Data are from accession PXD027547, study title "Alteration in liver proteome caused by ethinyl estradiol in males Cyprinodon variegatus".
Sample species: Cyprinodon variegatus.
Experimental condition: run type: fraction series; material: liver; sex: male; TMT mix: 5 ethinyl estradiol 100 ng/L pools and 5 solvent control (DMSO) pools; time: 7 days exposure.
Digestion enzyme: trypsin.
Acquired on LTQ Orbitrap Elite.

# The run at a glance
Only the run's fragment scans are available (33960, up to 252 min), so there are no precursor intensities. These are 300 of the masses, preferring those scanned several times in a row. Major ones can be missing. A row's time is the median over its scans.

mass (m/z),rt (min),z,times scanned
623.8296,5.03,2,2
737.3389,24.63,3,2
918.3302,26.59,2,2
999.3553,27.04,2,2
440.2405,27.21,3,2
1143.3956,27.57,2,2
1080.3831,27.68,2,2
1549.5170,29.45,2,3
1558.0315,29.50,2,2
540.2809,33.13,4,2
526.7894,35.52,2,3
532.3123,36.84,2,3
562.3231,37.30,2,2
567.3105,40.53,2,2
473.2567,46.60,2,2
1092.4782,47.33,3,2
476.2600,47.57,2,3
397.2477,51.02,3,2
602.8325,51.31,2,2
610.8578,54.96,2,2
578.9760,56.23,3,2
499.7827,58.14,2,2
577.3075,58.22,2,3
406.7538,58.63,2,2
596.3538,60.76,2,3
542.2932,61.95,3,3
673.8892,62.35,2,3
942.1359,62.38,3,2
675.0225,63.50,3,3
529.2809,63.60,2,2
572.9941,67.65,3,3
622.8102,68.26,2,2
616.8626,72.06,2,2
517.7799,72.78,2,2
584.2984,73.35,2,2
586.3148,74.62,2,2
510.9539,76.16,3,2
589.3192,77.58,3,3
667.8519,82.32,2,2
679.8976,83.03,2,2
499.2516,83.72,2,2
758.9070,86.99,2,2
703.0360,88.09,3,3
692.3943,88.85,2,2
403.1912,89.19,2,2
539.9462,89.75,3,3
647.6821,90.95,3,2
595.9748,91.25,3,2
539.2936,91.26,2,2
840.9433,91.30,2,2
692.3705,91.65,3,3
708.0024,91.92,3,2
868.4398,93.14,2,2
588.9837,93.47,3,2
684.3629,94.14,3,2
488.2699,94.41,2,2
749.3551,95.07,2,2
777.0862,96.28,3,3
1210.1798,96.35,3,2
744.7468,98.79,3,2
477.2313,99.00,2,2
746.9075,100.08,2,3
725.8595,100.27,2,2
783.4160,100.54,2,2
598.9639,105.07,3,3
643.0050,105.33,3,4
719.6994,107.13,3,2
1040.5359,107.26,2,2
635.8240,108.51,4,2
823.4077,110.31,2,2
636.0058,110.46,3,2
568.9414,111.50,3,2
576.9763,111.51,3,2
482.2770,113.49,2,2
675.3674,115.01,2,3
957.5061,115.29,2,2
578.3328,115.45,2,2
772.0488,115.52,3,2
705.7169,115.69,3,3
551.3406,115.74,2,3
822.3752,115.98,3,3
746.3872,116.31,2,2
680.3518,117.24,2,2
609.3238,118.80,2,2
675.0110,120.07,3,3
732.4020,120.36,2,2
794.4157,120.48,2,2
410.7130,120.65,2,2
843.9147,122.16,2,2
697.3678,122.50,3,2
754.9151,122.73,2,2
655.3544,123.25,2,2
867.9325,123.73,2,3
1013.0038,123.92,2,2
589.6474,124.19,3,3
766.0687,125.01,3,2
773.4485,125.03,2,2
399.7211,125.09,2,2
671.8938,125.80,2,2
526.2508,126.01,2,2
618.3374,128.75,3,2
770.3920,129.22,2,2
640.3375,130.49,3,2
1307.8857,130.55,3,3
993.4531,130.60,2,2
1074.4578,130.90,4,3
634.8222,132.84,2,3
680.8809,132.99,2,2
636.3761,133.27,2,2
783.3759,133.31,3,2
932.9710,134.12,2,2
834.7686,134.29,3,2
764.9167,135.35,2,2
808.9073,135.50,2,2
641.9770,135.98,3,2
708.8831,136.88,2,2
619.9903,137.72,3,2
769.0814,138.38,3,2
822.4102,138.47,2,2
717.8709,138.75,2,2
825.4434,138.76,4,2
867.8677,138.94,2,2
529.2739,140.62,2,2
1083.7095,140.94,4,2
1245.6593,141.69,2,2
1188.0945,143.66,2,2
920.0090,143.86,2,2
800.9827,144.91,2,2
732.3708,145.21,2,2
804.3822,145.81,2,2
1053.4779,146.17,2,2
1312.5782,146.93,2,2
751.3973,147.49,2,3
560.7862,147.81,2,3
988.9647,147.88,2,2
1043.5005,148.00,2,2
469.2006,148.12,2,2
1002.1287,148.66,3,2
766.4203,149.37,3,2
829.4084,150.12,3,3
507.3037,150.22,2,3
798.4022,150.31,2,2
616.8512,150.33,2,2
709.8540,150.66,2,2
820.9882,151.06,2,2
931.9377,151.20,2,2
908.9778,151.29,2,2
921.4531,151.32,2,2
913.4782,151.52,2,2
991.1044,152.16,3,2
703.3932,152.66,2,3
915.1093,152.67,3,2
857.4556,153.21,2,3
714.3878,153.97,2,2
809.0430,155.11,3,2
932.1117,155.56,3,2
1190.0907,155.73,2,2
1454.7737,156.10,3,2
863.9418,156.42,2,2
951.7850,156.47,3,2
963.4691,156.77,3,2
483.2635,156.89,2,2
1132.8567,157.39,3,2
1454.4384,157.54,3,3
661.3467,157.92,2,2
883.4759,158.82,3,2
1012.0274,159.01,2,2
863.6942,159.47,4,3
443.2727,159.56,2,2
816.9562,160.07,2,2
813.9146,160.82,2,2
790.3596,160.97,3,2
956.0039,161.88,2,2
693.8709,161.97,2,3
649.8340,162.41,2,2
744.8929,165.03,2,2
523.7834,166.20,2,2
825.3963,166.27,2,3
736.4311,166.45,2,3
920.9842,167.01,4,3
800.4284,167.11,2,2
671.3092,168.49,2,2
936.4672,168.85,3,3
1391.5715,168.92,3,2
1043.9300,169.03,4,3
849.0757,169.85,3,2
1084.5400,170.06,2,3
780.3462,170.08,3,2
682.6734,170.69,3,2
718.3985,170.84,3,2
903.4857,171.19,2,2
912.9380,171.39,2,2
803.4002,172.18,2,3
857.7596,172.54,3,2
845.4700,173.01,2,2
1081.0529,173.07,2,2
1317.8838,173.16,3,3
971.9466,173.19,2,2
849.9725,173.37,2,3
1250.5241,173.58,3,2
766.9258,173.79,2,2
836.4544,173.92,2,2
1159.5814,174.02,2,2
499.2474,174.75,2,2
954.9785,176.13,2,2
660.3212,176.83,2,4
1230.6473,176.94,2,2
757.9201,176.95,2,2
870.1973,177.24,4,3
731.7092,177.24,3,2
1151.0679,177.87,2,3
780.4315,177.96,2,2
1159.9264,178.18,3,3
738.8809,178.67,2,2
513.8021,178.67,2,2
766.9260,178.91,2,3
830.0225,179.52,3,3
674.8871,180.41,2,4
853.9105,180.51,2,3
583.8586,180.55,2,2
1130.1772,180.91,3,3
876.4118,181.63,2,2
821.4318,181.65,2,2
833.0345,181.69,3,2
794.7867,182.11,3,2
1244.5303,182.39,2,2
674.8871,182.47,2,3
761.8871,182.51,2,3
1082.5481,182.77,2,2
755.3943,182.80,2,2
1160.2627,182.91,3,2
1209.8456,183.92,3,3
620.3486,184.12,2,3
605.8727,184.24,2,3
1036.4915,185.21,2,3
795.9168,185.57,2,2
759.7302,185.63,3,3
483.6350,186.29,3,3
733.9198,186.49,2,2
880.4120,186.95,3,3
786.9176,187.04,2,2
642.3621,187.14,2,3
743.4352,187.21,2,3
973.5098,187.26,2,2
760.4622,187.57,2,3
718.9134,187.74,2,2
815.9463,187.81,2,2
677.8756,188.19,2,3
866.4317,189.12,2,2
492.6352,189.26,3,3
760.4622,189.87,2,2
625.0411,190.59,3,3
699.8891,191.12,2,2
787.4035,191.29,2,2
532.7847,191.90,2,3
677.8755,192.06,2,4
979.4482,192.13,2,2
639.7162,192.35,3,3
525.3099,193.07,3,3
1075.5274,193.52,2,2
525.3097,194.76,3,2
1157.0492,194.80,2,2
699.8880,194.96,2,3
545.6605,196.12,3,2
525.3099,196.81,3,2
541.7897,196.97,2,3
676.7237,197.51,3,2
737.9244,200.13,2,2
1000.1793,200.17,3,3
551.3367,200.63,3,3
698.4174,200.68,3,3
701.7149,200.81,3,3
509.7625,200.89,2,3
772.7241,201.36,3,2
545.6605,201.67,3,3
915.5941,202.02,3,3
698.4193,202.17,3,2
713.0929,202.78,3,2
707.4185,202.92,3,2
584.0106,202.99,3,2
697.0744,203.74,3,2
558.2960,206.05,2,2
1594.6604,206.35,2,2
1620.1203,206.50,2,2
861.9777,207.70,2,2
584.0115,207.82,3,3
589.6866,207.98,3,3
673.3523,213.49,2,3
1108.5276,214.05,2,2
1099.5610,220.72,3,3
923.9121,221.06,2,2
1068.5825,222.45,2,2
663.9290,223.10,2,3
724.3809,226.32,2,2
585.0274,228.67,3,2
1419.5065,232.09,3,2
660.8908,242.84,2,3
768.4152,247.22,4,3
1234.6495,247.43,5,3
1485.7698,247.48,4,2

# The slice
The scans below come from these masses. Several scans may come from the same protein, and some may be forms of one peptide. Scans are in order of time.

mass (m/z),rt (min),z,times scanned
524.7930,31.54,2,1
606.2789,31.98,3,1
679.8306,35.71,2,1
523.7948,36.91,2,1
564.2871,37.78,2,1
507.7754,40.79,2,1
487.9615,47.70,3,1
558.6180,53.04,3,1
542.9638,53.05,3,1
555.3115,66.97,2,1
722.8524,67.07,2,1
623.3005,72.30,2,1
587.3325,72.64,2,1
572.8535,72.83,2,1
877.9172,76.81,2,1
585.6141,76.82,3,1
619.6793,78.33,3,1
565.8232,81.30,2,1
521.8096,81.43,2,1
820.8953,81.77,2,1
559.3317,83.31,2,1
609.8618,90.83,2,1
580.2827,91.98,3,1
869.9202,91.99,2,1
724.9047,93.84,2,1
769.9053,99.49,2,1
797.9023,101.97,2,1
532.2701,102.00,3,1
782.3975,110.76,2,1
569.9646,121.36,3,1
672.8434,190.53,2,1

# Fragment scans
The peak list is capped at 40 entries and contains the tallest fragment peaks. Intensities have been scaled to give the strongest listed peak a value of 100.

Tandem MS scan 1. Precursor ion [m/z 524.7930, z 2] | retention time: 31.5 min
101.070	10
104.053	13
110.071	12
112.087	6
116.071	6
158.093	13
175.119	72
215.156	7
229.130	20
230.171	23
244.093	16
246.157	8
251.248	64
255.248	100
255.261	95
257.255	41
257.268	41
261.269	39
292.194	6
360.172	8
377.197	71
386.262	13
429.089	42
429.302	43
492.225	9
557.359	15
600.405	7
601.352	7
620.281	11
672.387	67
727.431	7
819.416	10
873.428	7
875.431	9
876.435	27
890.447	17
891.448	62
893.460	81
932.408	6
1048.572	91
Peak annotations: 101.070 Imm-Q, 104.053 Imm-M, 112.087 Imm-R-NH3, 158.093 y1-NH3, 175.119 y1, 229.130 y2-NH3, 230.171 tag ion, 246.157 y2, 360.172 y3-NH3, 377.197 y3, 429.302 b2, 492.225 y4, 557.359 b3, 601.352 int K(tmt)QD, 620.281 y5, 672.387 b4, 1048.572 parent
ID: AK(tmt)QDMAR, probability 99%

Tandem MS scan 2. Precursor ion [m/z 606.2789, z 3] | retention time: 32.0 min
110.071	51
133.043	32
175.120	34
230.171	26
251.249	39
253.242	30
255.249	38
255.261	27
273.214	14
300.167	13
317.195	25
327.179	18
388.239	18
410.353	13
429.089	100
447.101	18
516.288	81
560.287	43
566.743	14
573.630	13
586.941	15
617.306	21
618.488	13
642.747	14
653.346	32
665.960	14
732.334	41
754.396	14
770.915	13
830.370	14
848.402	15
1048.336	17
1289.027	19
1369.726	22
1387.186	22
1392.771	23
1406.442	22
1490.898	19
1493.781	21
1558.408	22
Peak annotations: 110.071 Imm-H, 133.043 Imm-C(cam), 175.120 y1, 230.171 tag ion, 273.214 a1, 300.167 y3-NH3, 317.195 y3, 327.179 y6 2+, 388.239 b2, 516.288 y5, 560.287 b4, 617.306 b5, 653.346 y6, 732.334 b6, 754.396 y7
ID: (tmt)-ASGDGDC(cam)GNTHAQAAR, probability 99%

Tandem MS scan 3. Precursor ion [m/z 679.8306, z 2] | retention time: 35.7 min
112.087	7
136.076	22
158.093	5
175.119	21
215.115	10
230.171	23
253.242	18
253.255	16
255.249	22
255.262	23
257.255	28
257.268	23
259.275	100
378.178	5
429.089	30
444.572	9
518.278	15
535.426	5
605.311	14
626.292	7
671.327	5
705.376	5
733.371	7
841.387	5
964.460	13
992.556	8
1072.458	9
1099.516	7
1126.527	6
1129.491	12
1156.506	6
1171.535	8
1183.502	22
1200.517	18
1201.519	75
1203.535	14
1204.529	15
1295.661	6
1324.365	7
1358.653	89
Peak annotations: 112.087 Imm-R-NH3, 136.076 Imm-Y, 158.093 y1-NH3, 175.119 y1, 215.115 y2-NH3, 230.171 tag ion, 378.178 y3-NH3, 518.278 b4, 605.311 b5, 626.292 y6, 705.376 a6, 733.371 b6, 841.387 y8, 964.460 b9, 1358.653 parent
ID: (tmt)-GSGSSQSSGYGR, probability 99%

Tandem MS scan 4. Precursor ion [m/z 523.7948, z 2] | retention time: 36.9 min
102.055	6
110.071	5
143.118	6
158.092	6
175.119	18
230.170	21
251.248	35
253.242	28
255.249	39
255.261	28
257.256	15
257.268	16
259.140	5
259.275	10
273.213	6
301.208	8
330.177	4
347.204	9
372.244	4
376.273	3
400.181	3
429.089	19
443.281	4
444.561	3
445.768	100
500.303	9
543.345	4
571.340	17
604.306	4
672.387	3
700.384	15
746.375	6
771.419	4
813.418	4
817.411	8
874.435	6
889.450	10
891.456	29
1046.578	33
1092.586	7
Peak annotations: 102.055 Imm-E, 158.092 y1-NH3, 175.119 y1, 230.170 tag ion, 259.140 y2-NH3, 273.213 a1, 301.208 b1, 330.177 y3-NH3, 347.204 y3, 372.244 b2, 443.281 b3, 500.303 b4, 543.345 a5, 571.340 b5, 604.306 y6, 672.387 a6, 700.384 b6, 746.375 y8, 771.419 b7, 1046.578 parent
ID: (tmt)-AAAGAEATR, probability 99%

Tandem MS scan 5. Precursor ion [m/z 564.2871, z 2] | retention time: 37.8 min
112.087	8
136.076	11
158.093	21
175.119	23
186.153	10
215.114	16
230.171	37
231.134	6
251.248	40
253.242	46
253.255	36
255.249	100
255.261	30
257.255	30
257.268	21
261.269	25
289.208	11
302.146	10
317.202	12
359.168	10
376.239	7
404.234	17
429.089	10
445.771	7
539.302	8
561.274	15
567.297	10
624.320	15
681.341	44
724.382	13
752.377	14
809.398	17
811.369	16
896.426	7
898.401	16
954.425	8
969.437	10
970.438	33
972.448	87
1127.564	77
Peak annotations: 112.087 Imm-R-NH3, 136.076 Imm-Y, 158.093 y1-NH3, 175.119 y1, 215.114 y2-NH3, 230.171 tag ion, 289.208 a1, 302.146 y3-NH3, 317.202 b1, 359.168 y4-NH3, 376.239 a2, 404.234 b2, 539.302 a3, 561.274 y7, 567.297 b3, 624.320 b4, 681.341 b5, 724.382 a6, 752.377 b6, 809.398 b7, 811.369 y9, 896.426 b8, 1127.564 parent
ID: (tmt)-SSYGGAGSGR, probability 99%

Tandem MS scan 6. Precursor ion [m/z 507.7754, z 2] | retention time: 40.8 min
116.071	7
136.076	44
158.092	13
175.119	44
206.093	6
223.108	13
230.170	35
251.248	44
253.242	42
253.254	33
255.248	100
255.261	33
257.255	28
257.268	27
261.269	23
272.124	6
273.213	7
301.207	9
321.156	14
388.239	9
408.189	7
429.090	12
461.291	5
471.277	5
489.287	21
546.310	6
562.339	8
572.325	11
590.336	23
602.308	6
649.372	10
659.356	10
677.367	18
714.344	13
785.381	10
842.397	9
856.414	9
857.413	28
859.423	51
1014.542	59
Peak annotations: 136.076 Imm-Y, 158.092 y1-NH3, 175.119 y1, 230.170 tag ion, 273.213 a1, 301.207 b1, 321.156 y2-NH3, 388.239 b2, 408.189 y3-NH3, 461.291 a3, 471.277 b3-H2O, 489.287 b3, 562.339 a4, 572.325 b4-H2O, 590.336 b4, 649.372 a5, 659.356 b5-H2O, 677.367 b5, 714.344 y6, 1014.542 parent
ID: (tmt)-ASTTSYR, probability 99%

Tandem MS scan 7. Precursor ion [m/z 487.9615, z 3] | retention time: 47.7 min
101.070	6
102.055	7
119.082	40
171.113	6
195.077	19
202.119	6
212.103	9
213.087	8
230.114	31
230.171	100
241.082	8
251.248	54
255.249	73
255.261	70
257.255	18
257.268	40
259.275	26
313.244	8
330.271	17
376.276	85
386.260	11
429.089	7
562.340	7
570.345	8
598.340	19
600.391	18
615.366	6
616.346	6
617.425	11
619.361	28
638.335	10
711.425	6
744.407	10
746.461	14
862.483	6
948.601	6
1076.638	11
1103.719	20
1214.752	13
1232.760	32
Peak annotations: 101.070 Imm-Q, 102.055 Imm-E, 202.119 a2, 212.103 b2-H2O, 213.087 b2-NH3, 230.114 b2, 230.171 tag ion, 376.276 y1, 598.340 int EK(tmt)E-H2O, 600.391 y3-NH3, 615.366 int QEK(tmt), 616.346 int EK(tmt)E, 617.425 y3, 744.407 int QEK(tmt)E, 746.461 y4, 1103.719 y5, 1214.752 y6-H2O, 1232.760 y6
ID: TQEK(tmt)EQIK(tmt), probability 99%

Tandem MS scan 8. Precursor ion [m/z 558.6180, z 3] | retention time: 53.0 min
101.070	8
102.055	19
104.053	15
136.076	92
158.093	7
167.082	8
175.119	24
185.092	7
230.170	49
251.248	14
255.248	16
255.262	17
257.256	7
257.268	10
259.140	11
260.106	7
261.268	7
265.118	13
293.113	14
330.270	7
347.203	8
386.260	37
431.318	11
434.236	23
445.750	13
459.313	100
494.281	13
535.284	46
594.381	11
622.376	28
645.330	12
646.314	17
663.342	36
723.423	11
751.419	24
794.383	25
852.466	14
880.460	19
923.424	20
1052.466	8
Peak annotations: 101.070 Imm-Q, 102.055 Imm-E, 104.053 Imm-M, 136.076 Imm-Y, 158.093 y1-NH3, 175.119 y1, 230.170 tag ion, 259.140 y2-NH3, 260.106 int MQ, 265.118 int YE-CO, 293.113 int YE, 347.203 y3, 431.318 a2, 434.236 y4, 459.313 b2, 535.284 y5, 594.381 a3, 622.376 b3, 645.330 y6-H2O, 646.314 y6-NH3, 663.342 y6, 723.423 a4, 751.419 b4, 794.383 y7, 852.466 a5, 880.460 b5, 923.424 y8, 1052.466 y9
ID: TK(tmt)YEEMQTSATR, probability 99%

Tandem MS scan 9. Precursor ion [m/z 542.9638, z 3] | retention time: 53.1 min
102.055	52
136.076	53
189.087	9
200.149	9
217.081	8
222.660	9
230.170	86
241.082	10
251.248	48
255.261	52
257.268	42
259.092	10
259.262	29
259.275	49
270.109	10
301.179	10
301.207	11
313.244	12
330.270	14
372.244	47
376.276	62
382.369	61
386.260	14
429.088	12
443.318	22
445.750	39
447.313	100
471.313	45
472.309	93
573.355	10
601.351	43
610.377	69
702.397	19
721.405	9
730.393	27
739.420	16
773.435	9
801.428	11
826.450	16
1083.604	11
Peak annotations: 102.055 Imm-E, 136.076 Imm-Y, 189.087 int SE-CO, 217.081 int SE, 230.170 tag ion, 241.082 int EE-H2O, 259.092 int EE, 301.179 b3 2+, 376.276 y1, 447.313 y2, 472.309 b2, 573.355 a3, 601.351 b3, 610.377 y3, 702.397 a4, 721.405 y4-H2O, 730.393 b4, 739.420 y4, 773.435 a5, 801.428 b5, 826.450 y5
ID: NK(tmt)EEASEYAK(tmt), probability 99%

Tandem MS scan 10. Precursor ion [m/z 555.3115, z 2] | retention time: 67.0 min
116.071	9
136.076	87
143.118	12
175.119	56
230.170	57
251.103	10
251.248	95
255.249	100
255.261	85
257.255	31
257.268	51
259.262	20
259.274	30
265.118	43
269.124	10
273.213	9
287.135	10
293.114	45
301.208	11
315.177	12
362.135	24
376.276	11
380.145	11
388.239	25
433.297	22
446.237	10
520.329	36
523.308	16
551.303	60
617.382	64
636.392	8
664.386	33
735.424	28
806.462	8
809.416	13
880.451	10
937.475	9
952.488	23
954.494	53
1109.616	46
Peak annotations: 136.076 Imm-Y, 175.119 y1, 230.170 tag ion, 273.213 a1, 287.135 y2-NH3, 301.208 b1, 388.239 b2, 446.237 y4, 523.308 a3, 551.303 b3, 636.392 a4, 664.386 b4, 735.424 b5, 806.462 b6, 809.416 y7, 1109.616 parent
ID: (tmt)-ASYIAAER, probability 99%

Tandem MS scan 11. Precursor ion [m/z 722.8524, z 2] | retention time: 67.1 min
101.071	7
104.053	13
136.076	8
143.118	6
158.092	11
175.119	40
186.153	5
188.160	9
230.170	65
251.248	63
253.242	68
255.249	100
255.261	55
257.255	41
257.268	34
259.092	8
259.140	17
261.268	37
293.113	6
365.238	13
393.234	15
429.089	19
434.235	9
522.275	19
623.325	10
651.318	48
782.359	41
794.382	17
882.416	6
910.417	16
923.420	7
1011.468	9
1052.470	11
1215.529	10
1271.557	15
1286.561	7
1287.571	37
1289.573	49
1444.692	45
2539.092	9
Compared with scan 8, this peptide measures about 229.14 Da lighter. Recurring here: scan 8's y1, y4, y7, y8 and y9. Moved by the same mass: that scan's b3 to 393.234 (b1 here), b4 to 522.275 (b2 here), b5 to 651.318 (b3 here).
Peak annotations: 101.071 Imm-Q, 104.053 Imm-M, 136.076 Imm-Y, 158.092 y1-NH3, 175.119 y1, 230.170 tag ion, 259.140 y2-NH3, 365.238 a1, 393.234 b1, 434.235 y4, 522.275 b2, 623.325 a3, 651.318 b3, 782.359 b4, 794.382 y7, 882.416 a5, 910.417 b5, 923.420 y8, 1011.468 b6, 1052.470 y9, 1444.692 parent
ID: (tmt)-YEEMQTSATR, probability 99%

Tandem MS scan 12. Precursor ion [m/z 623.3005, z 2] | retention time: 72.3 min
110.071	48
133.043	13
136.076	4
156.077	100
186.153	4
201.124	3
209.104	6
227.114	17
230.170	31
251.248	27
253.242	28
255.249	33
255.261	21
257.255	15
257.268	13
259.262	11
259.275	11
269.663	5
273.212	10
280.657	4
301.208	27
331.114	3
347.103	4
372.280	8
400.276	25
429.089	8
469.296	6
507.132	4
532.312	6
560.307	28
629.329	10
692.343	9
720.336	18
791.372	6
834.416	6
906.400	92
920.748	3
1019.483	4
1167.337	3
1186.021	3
Peak annotations: 110.071 Imm-H, 133.043 Imm-C(cam), 156.077 y1, 209.104 y2-H2O, 227.114 y2, 230.170 tag ion, 273.212 a1, 301.208 b1, 347.103 int C(cam)AD, 372.280 a2, 400.276 b2, 507.132 int C(cam)C(cam)AD, 532.312 a3, 560.307 b3, 692.343 a4, 720.336 b4, 791.372 b5, 906.400 b6, 1019.483 b7
ID: (tmt)-AVC(cam)C(cam)ADLAH, probability 99%

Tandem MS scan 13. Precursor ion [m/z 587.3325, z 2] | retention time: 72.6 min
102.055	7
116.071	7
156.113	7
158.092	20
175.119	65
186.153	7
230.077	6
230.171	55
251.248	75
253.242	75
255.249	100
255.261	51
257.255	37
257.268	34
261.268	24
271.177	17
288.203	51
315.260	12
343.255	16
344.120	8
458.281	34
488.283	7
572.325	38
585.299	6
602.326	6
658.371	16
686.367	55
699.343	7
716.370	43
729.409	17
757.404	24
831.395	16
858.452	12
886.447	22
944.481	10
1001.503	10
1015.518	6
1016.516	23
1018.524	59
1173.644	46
Peak annotations: 102.055 Imm-E, 158.092 y1-NH3, 175.119 y1, 230.171 tag ion, 271.177 y2-NH3, 288.203 y2, 315.260 a1, 343.255 b1, 344.120 int DNN, 458.281 b2, 488.283 y4, 572.325 b3, 585.299 y5-NH3, 602.326 y5, 658.371 a4, 686.367 b4, 699.343 y6-NH3, 716.370 y6, 729.409 a5, 757.404 b5, 831.395 y7, 858.452 a6, 886.447 b6, 1173.644 parent
ID: (tmt)-LDNNAELR, probability 90%

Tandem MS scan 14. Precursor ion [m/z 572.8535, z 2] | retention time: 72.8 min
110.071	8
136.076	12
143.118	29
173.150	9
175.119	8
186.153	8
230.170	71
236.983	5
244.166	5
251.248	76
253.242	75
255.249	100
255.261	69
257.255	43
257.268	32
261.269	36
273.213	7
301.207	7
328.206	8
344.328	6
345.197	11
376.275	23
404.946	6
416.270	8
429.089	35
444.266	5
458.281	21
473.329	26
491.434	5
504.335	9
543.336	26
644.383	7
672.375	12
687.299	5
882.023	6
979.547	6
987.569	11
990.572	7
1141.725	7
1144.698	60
Peak annotations: -
ID: unknown

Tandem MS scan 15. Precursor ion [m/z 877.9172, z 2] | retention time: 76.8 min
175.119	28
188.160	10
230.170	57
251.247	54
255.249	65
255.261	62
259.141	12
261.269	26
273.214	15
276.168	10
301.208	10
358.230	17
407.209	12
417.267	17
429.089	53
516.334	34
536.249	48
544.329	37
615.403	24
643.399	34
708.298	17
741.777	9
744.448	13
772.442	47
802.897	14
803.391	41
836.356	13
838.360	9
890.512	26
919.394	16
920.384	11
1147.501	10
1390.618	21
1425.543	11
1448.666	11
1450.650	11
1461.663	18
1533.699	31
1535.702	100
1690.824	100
Peak annotations: 175.119 y1, 230.170 tag ion, 259.141 y2-NH3, 273.214 a1, 276.168 y2, 301.208 b1, 358.230 b2, 407.209 y3, 417.267 a3, 516.334 a4, 536.249 y4, 544.329 b4, 615.403 a5, 643.399 b5, 708.298 y6, 744.448 a6, 772.442 b6, 836.356 y7, 919.394 y8-CH4SO, 1147.501 y10-CH4SO, 1461.663 b12-H2O
ID: (tmt)-AGSVVEM(ox)QGDEMTR, probability 99%

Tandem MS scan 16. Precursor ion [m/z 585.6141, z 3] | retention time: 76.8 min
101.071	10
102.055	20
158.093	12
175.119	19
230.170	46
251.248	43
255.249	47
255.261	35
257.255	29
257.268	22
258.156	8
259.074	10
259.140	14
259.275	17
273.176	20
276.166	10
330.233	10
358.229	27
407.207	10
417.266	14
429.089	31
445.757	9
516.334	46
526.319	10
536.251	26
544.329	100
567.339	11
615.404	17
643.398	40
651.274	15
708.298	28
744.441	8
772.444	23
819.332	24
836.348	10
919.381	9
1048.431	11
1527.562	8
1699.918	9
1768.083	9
Same neutral mass as scan 15, at another charge and at about the same time. Recurring here: that scan's b4, b5, b6, y1, y2, y3, y4 and y6.
Peak annotations: 101.071 Imm-Q, 102.055 Imm-E, 158.093 y1-NH3, 175.119 y1, 230.170 tag ion, 258.156 y2-H2O, 259.140 y2-NH3, 276.166 y2, 330.233 a2, 358.229 b2, 407.207 y3, 417.266 a3, 516.334 a4, 526.319 b4-H2O, 536.251 y4, 544.329 b4, 615.404 a5, 643.398 b5, 651.274 y5, 708.298 y6, 744.441 a6, 772.444 b6, 819.332 y7-NH3, 1048.431 y9-CH4SO
ID: (tmt)-AGSVVEM(ox)QGDEMTR, probability 99%

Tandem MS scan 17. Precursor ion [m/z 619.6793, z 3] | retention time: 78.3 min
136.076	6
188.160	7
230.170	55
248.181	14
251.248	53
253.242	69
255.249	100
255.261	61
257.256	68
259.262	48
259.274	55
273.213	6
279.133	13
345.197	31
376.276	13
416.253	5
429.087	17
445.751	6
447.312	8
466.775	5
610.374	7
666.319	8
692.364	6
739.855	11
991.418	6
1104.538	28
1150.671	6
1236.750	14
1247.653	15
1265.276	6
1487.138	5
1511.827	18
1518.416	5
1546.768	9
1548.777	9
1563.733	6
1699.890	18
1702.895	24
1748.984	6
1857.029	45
Relative to scan 9, this peptide measures about 230.15 Da heavier. Shared peaks include scan 9's y1, y2 and y3. Shifted by that mass, divided by the ion's charge: scan 9's b3 2+ to 416.253.
Peak annotations: 136.076 Imm-Y, 230.170 tag ion, 345.197 b1, 376.276 y1, 416.253 b3 2+, 447.312 y2, 610.374 y3, 1247.653 b7, 1857.029 parent
ID: (tmt)-N(deam)K(tmt)EEASEYAK(tmt), probability 75%

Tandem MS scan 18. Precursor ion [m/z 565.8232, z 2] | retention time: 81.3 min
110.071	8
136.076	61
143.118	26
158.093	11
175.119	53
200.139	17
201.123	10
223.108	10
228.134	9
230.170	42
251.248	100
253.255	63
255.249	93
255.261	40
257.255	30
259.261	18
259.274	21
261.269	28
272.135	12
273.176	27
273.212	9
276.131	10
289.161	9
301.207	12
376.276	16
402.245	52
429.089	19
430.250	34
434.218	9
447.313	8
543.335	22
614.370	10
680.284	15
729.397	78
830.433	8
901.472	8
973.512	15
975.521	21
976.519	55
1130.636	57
Peak annotations: 158.093 y1-NH3, 175.119 y1, 230.170 tag ion, 272.135 y2-NH3, 273.212 a1, 289.161 y2, 301.207 b1, 402.245 y3, 430.250 b2, 543.335 b3, 614.370 b4, 729.397 b5, 830.433 y7, 1130.636 parent
ID: (tmt)-AEIADLNR, probability 99%

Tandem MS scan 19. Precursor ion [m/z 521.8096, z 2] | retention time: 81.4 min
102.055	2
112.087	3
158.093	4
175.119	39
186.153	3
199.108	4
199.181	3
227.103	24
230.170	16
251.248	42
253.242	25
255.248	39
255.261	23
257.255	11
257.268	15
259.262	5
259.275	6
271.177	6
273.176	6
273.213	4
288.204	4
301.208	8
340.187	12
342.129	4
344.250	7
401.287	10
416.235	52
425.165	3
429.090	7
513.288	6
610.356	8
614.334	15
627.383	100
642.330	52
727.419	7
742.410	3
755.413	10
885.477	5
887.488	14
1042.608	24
Peak annotations: 102.055 Imm-E, 112.087 Imm-R-NH3, 158.093 y1-NH3, 175.119 y1, 199.108 int PE-CO, 227.103 int PE, 230.170 tag ion, 271.177 y2-NH3, 273.213 a1, 288.204 y2, 301.208 b1, 340.187 int PEI, 342.129 int DPE, 401.287 y3, 416.235 b2, 513.288 b3, 610.356 y5-NH3, 614.334 a4, 627.383 y5, 642.330 b4, 727.419 a5, 742.410 y6, 755.413 b5, 1042.608 parent
ID: (tmt)-ADPEILR, probability 99%

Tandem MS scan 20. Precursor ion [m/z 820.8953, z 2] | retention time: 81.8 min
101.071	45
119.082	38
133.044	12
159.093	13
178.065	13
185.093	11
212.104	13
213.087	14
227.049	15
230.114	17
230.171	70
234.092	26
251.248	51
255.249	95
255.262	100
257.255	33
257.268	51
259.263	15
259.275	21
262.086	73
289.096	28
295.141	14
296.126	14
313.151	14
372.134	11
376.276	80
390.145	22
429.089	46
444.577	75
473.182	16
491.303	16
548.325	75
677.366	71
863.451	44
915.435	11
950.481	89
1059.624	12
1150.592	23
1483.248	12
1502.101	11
Peak annotations: 101.071 Imm-Q, 133.044 Imm-C(cam), 159.093 Imm-W, 230.171 tag ion, 234.092 a2, 262.086 b2, 372.134 b3-H2O, 376.276 y1, 390.145 b3, 473.182 b4-H2O, 491.303 y2, 548.325 y3, 677.366 y4, 863.451 y5, 950.481 y6, 1150.592 y8
ID: TC(cam)QTTVSWEGDK(tmt), probability 99%

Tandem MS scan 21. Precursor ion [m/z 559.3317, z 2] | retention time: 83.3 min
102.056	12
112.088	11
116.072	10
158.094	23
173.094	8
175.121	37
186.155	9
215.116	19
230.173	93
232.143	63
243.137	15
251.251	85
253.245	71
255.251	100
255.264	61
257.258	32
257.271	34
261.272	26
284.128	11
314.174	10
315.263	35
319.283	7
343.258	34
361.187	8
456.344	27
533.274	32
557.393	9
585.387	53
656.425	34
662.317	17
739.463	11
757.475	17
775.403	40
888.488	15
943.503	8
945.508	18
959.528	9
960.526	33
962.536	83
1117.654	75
Peak annotations: 102.056 Imm-E, 112.088 Imm-R-NH3, 158.094 y1-NH3, 175.121 y1, 215.116 y2-NH3, 230.173 tag ion, 232.143 y2, 314.174 int LEA, 315.263 a1, 343.258 b1, 361.187 y3, 456.344 b2, 533.274 y5, 557.393 a3, 585.387 b3, 656.425 b4, 662.317 y6, 739.463 b5-H2O, 757.475 b5, 775.403 y7, 1117.654 parent
ID: (tmt)-ILEATEGR, probability 90%

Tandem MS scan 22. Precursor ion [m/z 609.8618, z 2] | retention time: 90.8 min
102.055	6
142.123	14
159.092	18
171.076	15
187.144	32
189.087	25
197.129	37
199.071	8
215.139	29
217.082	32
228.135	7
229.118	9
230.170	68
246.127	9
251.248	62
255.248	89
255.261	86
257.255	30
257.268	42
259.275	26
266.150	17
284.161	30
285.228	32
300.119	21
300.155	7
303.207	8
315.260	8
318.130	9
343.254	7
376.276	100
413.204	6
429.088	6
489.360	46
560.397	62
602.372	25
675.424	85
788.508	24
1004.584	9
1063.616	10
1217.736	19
Peak annotations: 102.055 Imm-E, 187.144 a2, 197.129 b2-H2O, 215.139 b2, 230.170 tag ion, 284.161 b3-H2O, 300.119 int TSE-H2O, 300.155 int IDA, 318.130 int TSE, 376.276 y1, 413.204 b4-H2O, 489.360 y2, 560.397 y3, 675.424 y4, 788.508 y5, 1004.584 y7
ID: LTSEIDAIK(tmt), probability 99%

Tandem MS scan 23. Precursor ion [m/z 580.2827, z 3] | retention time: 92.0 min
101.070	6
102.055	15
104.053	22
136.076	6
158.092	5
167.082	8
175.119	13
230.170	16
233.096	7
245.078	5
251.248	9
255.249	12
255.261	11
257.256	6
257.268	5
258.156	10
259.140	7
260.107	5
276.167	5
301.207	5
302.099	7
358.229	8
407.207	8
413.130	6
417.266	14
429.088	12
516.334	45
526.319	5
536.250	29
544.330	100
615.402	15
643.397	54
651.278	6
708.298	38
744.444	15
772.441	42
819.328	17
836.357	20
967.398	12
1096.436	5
Compared with scan 15, the neutral mass is about 15.99 Da lighter. The peaks in common include scan 15's b5, b6, y1, y2, y3, y4, y6 and y7.
Peak annotations: 101.070 Imm-Q, 102.055 Imm-E, 104.053 Imm-M, 158.092 y1-NH3, 175.119 y1, 230.170 tag ion, 233.096 int MT, 245.078 int DE, 258.156 y2-H2O, 259.140 y2-NH3, 260.107 int MQ, 276.167 y2, 301.207 b1, 302.099 int GDE, 358.229 b2, 407.207 y3, 417.266 a3, 516.334 a4, 526.319 b4-H2O, 536.250 y4, 544.330 b4, 615.402 a5, 643.397 b5, 651.278 y5, 708.298 y6, 744.444 a6, 772.441 b6, 819.328 y7-NH3, 836.357 y7, 967.398 y8, 1096.436 y9
ID: (tmt)-AGSVVEMQGDEMTR, probability 99%

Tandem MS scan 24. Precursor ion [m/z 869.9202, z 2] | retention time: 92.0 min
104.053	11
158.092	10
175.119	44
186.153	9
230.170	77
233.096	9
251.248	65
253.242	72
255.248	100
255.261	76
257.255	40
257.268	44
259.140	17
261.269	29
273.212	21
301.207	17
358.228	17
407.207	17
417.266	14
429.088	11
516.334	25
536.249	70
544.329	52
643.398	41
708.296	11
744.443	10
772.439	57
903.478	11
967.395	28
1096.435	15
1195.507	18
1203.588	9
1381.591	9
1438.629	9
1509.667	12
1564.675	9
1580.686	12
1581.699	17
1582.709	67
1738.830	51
Same neutral mass as scan 23, in a different charge state and at about the same time. Shared peaks include that scan's b5, b6, y1, y3, y4, y6, y8 and y9.
Peak annotations: 104.053 Imm-M, 158.092 y1-NH3, 175.119 y1, 230.170 tag ion, 233.096 int MT, 259.140 y2-NH3, 273.212 a1, 301.207 b1, 358.228 b2, 407.207 y3, 417.266 a3, 516.334 a4, 536.249 y4, 544.329 b4, 643.398 b5, 708.296 y6, 744.443 a6, 772.439 b6, 903.478 b7, 967.395 y8, 1096.435 y9, 1195.507 y10, 1203.588 b10, 1438.629 y13, 1738.830 parent
ID: (tmt)-AGSVVEMQGDEMTR, probability 99%

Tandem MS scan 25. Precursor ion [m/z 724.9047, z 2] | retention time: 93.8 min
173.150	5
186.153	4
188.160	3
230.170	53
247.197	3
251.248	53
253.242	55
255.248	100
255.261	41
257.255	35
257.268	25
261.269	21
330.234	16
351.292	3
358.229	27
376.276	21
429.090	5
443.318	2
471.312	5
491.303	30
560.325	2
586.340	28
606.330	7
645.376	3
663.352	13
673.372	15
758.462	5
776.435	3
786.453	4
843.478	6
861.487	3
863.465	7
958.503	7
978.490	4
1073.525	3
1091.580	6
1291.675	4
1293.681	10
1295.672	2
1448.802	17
Peak annotations: 230.170 tag ion, 330.234 a1, 358.229 b1, 376.276 y1, 443.318 a2, 471.312 b2, 491.303 y2, 586.340 b3, 606.330 y3, 645.376 a4, 663.352 y4, 673.372 b4, 758.462 a5, 776.435 y5, 786.453 b5, 843.478 b6, 863.465 y6, 958.503 b7, 978.490 y7, 1073.525 b8, 1091.580 y8, 1448.802 parent
ID: (tmt)-QLDSLGN(deam)DK(tmt), probability 99%

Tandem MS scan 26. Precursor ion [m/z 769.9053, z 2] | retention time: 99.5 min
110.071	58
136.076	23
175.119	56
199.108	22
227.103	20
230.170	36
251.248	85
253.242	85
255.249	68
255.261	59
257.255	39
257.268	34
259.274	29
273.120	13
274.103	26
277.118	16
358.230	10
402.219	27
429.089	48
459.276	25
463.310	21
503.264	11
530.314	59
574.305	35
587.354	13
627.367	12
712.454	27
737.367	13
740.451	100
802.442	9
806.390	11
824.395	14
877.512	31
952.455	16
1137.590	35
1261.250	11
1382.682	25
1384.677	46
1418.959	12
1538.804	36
Peak annotations: 136.076 Imm-Y, 175.119 y1, 230.170 tag ion, 273.120 y2-NH3, 402.219 b2, 503.264 b3, 574.305 b4, 587.354 y5, 737.367 b5, 802.442 y7, 806.390 b6-H2O, 824.395 b6, 952.455 b7, 1137.590 y10, 1538.804 parent
ID: (tmt)-GDTAYSQLALDR, probability 99%

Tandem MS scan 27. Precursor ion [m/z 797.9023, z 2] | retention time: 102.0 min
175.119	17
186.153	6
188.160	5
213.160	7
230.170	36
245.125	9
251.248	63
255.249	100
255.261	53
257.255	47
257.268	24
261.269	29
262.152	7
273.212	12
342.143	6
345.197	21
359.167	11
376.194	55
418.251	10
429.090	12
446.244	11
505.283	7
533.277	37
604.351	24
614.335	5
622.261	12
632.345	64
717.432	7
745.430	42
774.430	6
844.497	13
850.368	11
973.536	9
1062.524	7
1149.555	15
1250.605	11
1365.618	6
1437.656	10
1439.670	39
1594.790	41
Peak annotations: 175.119 y1, 213.160 int VI, 230.170 tag ion, 245.125 y2-NH3, 262.152 y2, 345.197 b1, 359.167 y3-NH3, 376.194 y3, 418.251 a2, 446.244 b2, 505.283 a3, 533.277 b3, 604.351 a4, 614.335 b4-H2O, 622.261 y5, 632.345 b4, 717.432 a5, 745.430 b5, 844.497 b6, 850.368 y7, 973.536 b7, 1062.524 y9, 1149.555 y10, 1250.605 y11, 1594.790 parent
ID: (tmt)-DTSVIVEMDNSR, probability 99%

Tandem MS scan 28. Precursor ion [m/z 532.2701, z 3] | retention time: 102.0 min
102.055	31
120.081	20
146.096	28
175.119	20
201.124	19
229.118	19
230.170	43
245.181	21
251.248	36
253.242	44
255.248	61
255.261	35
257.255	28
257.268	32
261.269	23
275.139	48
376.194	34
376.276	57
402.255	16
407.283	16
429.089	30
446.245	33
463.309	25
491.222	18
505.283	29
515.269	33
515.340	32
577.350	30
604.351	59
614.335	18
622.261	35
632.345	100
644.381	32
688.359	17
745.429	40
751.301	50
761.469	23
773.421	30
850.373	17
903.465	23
Same neutral mass as scan 27, at another charge and at about the same time. Recurring here: that scan's b2, b4, b5, y1, y3, y5 and y7.
Peak annotations: 102.055 Imm-E, 175.119 y1, 230.170 tag ion, 376.194 y3, 446.245 b2, 491.222 y4, 505.283 a3, 515.269 b3-H2O, 604.351 a4, 614.335 b4-H2O, 622.261 y5, 632.345 b4, 745.429 b5, 751.301 y6, 850.373 y7
ID: (tmt)-DTSVIVEMDNSR, probability 99%

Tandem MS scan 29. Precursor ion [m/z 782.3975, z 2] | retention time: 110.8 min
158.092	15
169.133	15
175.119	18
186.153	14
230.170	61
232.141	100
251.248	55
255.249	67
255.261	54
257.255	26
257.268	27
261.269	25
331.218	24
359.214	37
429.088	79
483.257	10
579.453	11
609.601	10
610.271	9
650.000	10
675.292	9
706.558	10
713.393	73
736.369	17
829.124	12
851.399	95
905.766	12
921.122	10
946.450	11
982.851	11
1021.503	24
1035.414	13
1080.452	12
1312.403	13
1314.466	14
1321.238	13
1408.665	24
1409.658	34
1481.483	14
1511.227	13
Peak annotations: 158.092 y1-NH3, 175.119 y1, 230.170 tag ion, 232.141 y2, 331.218 a1, 359.214 b1, 713.393 y7, 736.369 b4, 851.399 b5, 1021.503 b7
ID: (tmt)-EFTEDLGPVDGR, probability 99%

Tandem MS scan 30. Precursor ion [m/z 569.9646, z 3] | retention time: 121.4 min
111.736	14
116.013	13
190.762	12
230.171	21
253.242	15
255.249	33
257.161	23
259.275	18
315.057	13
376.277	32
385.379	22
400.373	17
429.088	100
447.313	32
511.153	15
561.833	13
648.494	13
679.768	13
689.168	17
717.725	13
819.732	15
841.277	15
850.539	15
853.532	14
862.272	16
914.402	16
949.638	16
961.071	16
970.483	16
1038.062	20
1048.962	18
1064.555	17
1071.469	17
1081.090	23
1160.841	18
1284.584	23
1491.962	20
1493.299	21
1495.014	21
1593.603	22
Peak annotations: -
ID: no reliable match

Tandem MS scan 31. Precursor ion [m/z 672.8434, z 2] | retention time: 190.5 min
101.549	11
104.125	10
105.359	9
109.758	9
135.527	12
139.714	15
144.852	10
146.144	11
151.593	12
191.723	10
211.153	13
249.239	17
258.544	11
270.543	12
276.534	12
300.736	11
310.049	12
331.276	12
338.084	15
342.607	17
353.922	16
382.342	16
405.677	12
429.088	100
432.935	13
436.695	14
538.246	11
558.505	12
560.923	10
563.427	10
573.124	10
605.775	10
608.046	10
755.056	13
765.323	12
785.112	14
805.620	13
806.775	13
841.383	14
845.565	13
Peak annotations: -
ID: no peptide assigned

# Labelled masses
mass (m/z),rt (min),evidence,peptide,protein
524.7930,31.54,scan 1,AK(tmt)QDMAR,Keratin 8 (A0A3Q2DAH1) (or a close relative)
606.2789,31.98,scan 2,(tmt)-ASGDGDC(cam)GNTHAQAAR,Triokinase/FMN cyclase (A0A3Q2CTX9)
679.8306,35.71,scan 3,(tmt)-GSGSSQSSGYGR,"HRNR of Homo sapiens, a contaminant"
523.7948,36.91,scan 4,(tmt)-AAAGAEATR,Triokinase/FMN cyclase (A0A3Q2CTX9)
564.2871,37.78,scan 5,(tmt)-SSYGGAGSGR,Keratin 8 (A0A3Q2DAH1) (or a close relative)
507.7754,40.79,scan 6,(tmt)-ASTTSYR,Keratin 8 (A0A3Q2DAH1) (or a close relative)
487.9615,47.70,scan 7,TQEK(tmt)EQIK(tmt),Keratin 8 (A0A3Q2DAH1) (or a close relative)
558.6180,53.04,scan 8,TK(tmt)YEEMQTSATR,Keratin 8 (A0A3Q2DAH1) (or a close relative)
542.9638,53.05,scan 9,NK(tmt)EEASEYAK(tmt),40S ribosomal protein S6 (A0A3Q2FT16)
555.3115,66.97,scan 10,(tmt)-ASYIAAER,Triokinase/FMN cyclase (A0A3Q2CTX9)
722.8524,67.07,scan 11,(tmt)-YEEMQTSATR,Keratin 8 (A0A3Q2DAH1) (or a close relative)
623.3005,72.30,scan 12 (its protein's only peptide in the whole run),(tmt)-AVC(cam)C(cam)ADLAH,Granulins-like (A0A3Q2D150) (rests on one peptide)
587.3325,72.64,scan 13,(tmt)-LDNNAELR,Isocitrate dehydrogenase [NADP] (A0A3Q2C9H4)
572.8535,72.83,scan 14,not assigned,-
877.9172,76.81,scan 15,(tmt)-AGSVVEM(ox)QGDEMTR,Isocitrate dehydrogenase [NADP] (A0A3Q2C9H4)
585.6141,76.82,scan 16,(tmt)-AGSVVEM(ox)QGDEMTR,Isocitrate dehydrogenase [NADP] (A0A3Q2C9H4)
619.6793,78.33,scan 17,(tmt)-N(deam)K(tmt)EEASEYAK(tmt) (uncertain),"40S ribosomal protein S6 (A0A3Q2FT16), if the peptide is right"
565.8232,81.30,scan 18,(tmt)-AEIADLNR,a variant or close relative of Keratin 8 (A0A3Q2DAH1)
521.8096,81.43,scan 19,(tmt)-ADPEILR,Triokinase/FMN cyclase (A0A3Q2CTX9)
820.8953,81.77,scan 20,TC(cam)QTTVSWEGDK(tmt),Cellular retinoic acid-binding protein 1 (A0A3Q2C6M3)
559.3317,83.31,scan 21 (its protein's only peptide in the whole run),(tmt)-ILEATEGR,"Crystallin, zeta (quinone reductase) (A0A3Q2G0L5) (rests on one peptide)"
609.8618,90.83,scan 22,LTSEIDAIK(tmt),Keratin 8 (A0A3Q2DAH1) (or a close relative)
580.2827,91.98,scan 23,(tmt)-AGSVVEMQGDEMTR,Isocitrate dehydrogenase [NADP] (A0A3Q2C9H4)
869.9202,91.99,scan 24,(tmt)-AGSVVEMQGDEMTR,Isocitrate dehydrogenase [NADP] (A0A3Q2C9H4)
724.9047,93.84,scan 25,(tmt)-QLDSLGN(deam)DK(tmt),Keratin 8 (A0A3Q2DAH1) (or a close relative)
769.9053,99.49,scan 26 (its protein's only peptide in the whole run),(tmt)-GDTAYSQLALDR,"Trimethyllysine dioxygenase, mitochondrial (A0A3Q2GFP2) (rests on one peptide)"
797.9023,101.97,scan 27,(tmt)-DTSVIVEMDNSR,Keratin 8 (A0A3Q2DAH1) (or a close relative)
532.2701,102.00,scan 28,(tmt)-DTSVIVEMDNSR,Keratin 8 (A0A3Q2DAH1) (or a close relative)
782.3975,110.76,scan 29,(tmt)-EFTEDLGPVDGR,Cellular retinoic acid-binding protein 1 (A0A3Q2C6M3)
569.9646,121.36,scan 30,not assigned,-
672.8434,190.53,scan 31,not assigned,-

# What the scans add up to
- Scans 1, 5, 6, 7, 8, 11, 18, 22, 25, 27 and 28: 10 peptides of Keratin 8 (A0A3Q2DAH1) or of its close relatives.
- Scans 2, 4, 10 and 19: 4 peptides of Triokinase/FMN cyclase (A0A3Q2CTX9). These scans cover residues 249-255, 328-343, 439-447 and 456-463 of its 489 residues.
- Scans 13, 15, 16, 23 and 24: 2 peptides of Isocitrate dehydrogenase [NADP] (A0A3Q2C9H4). These scans cover residues 7-20 and 345-352 of its 414 residues.
- Scans 20 and 29: 2 peptides of Cellular retinoic acid-binding protein 1 (A0A3Q2C6M3). These scans cover residues 73-96 of its 138 residues.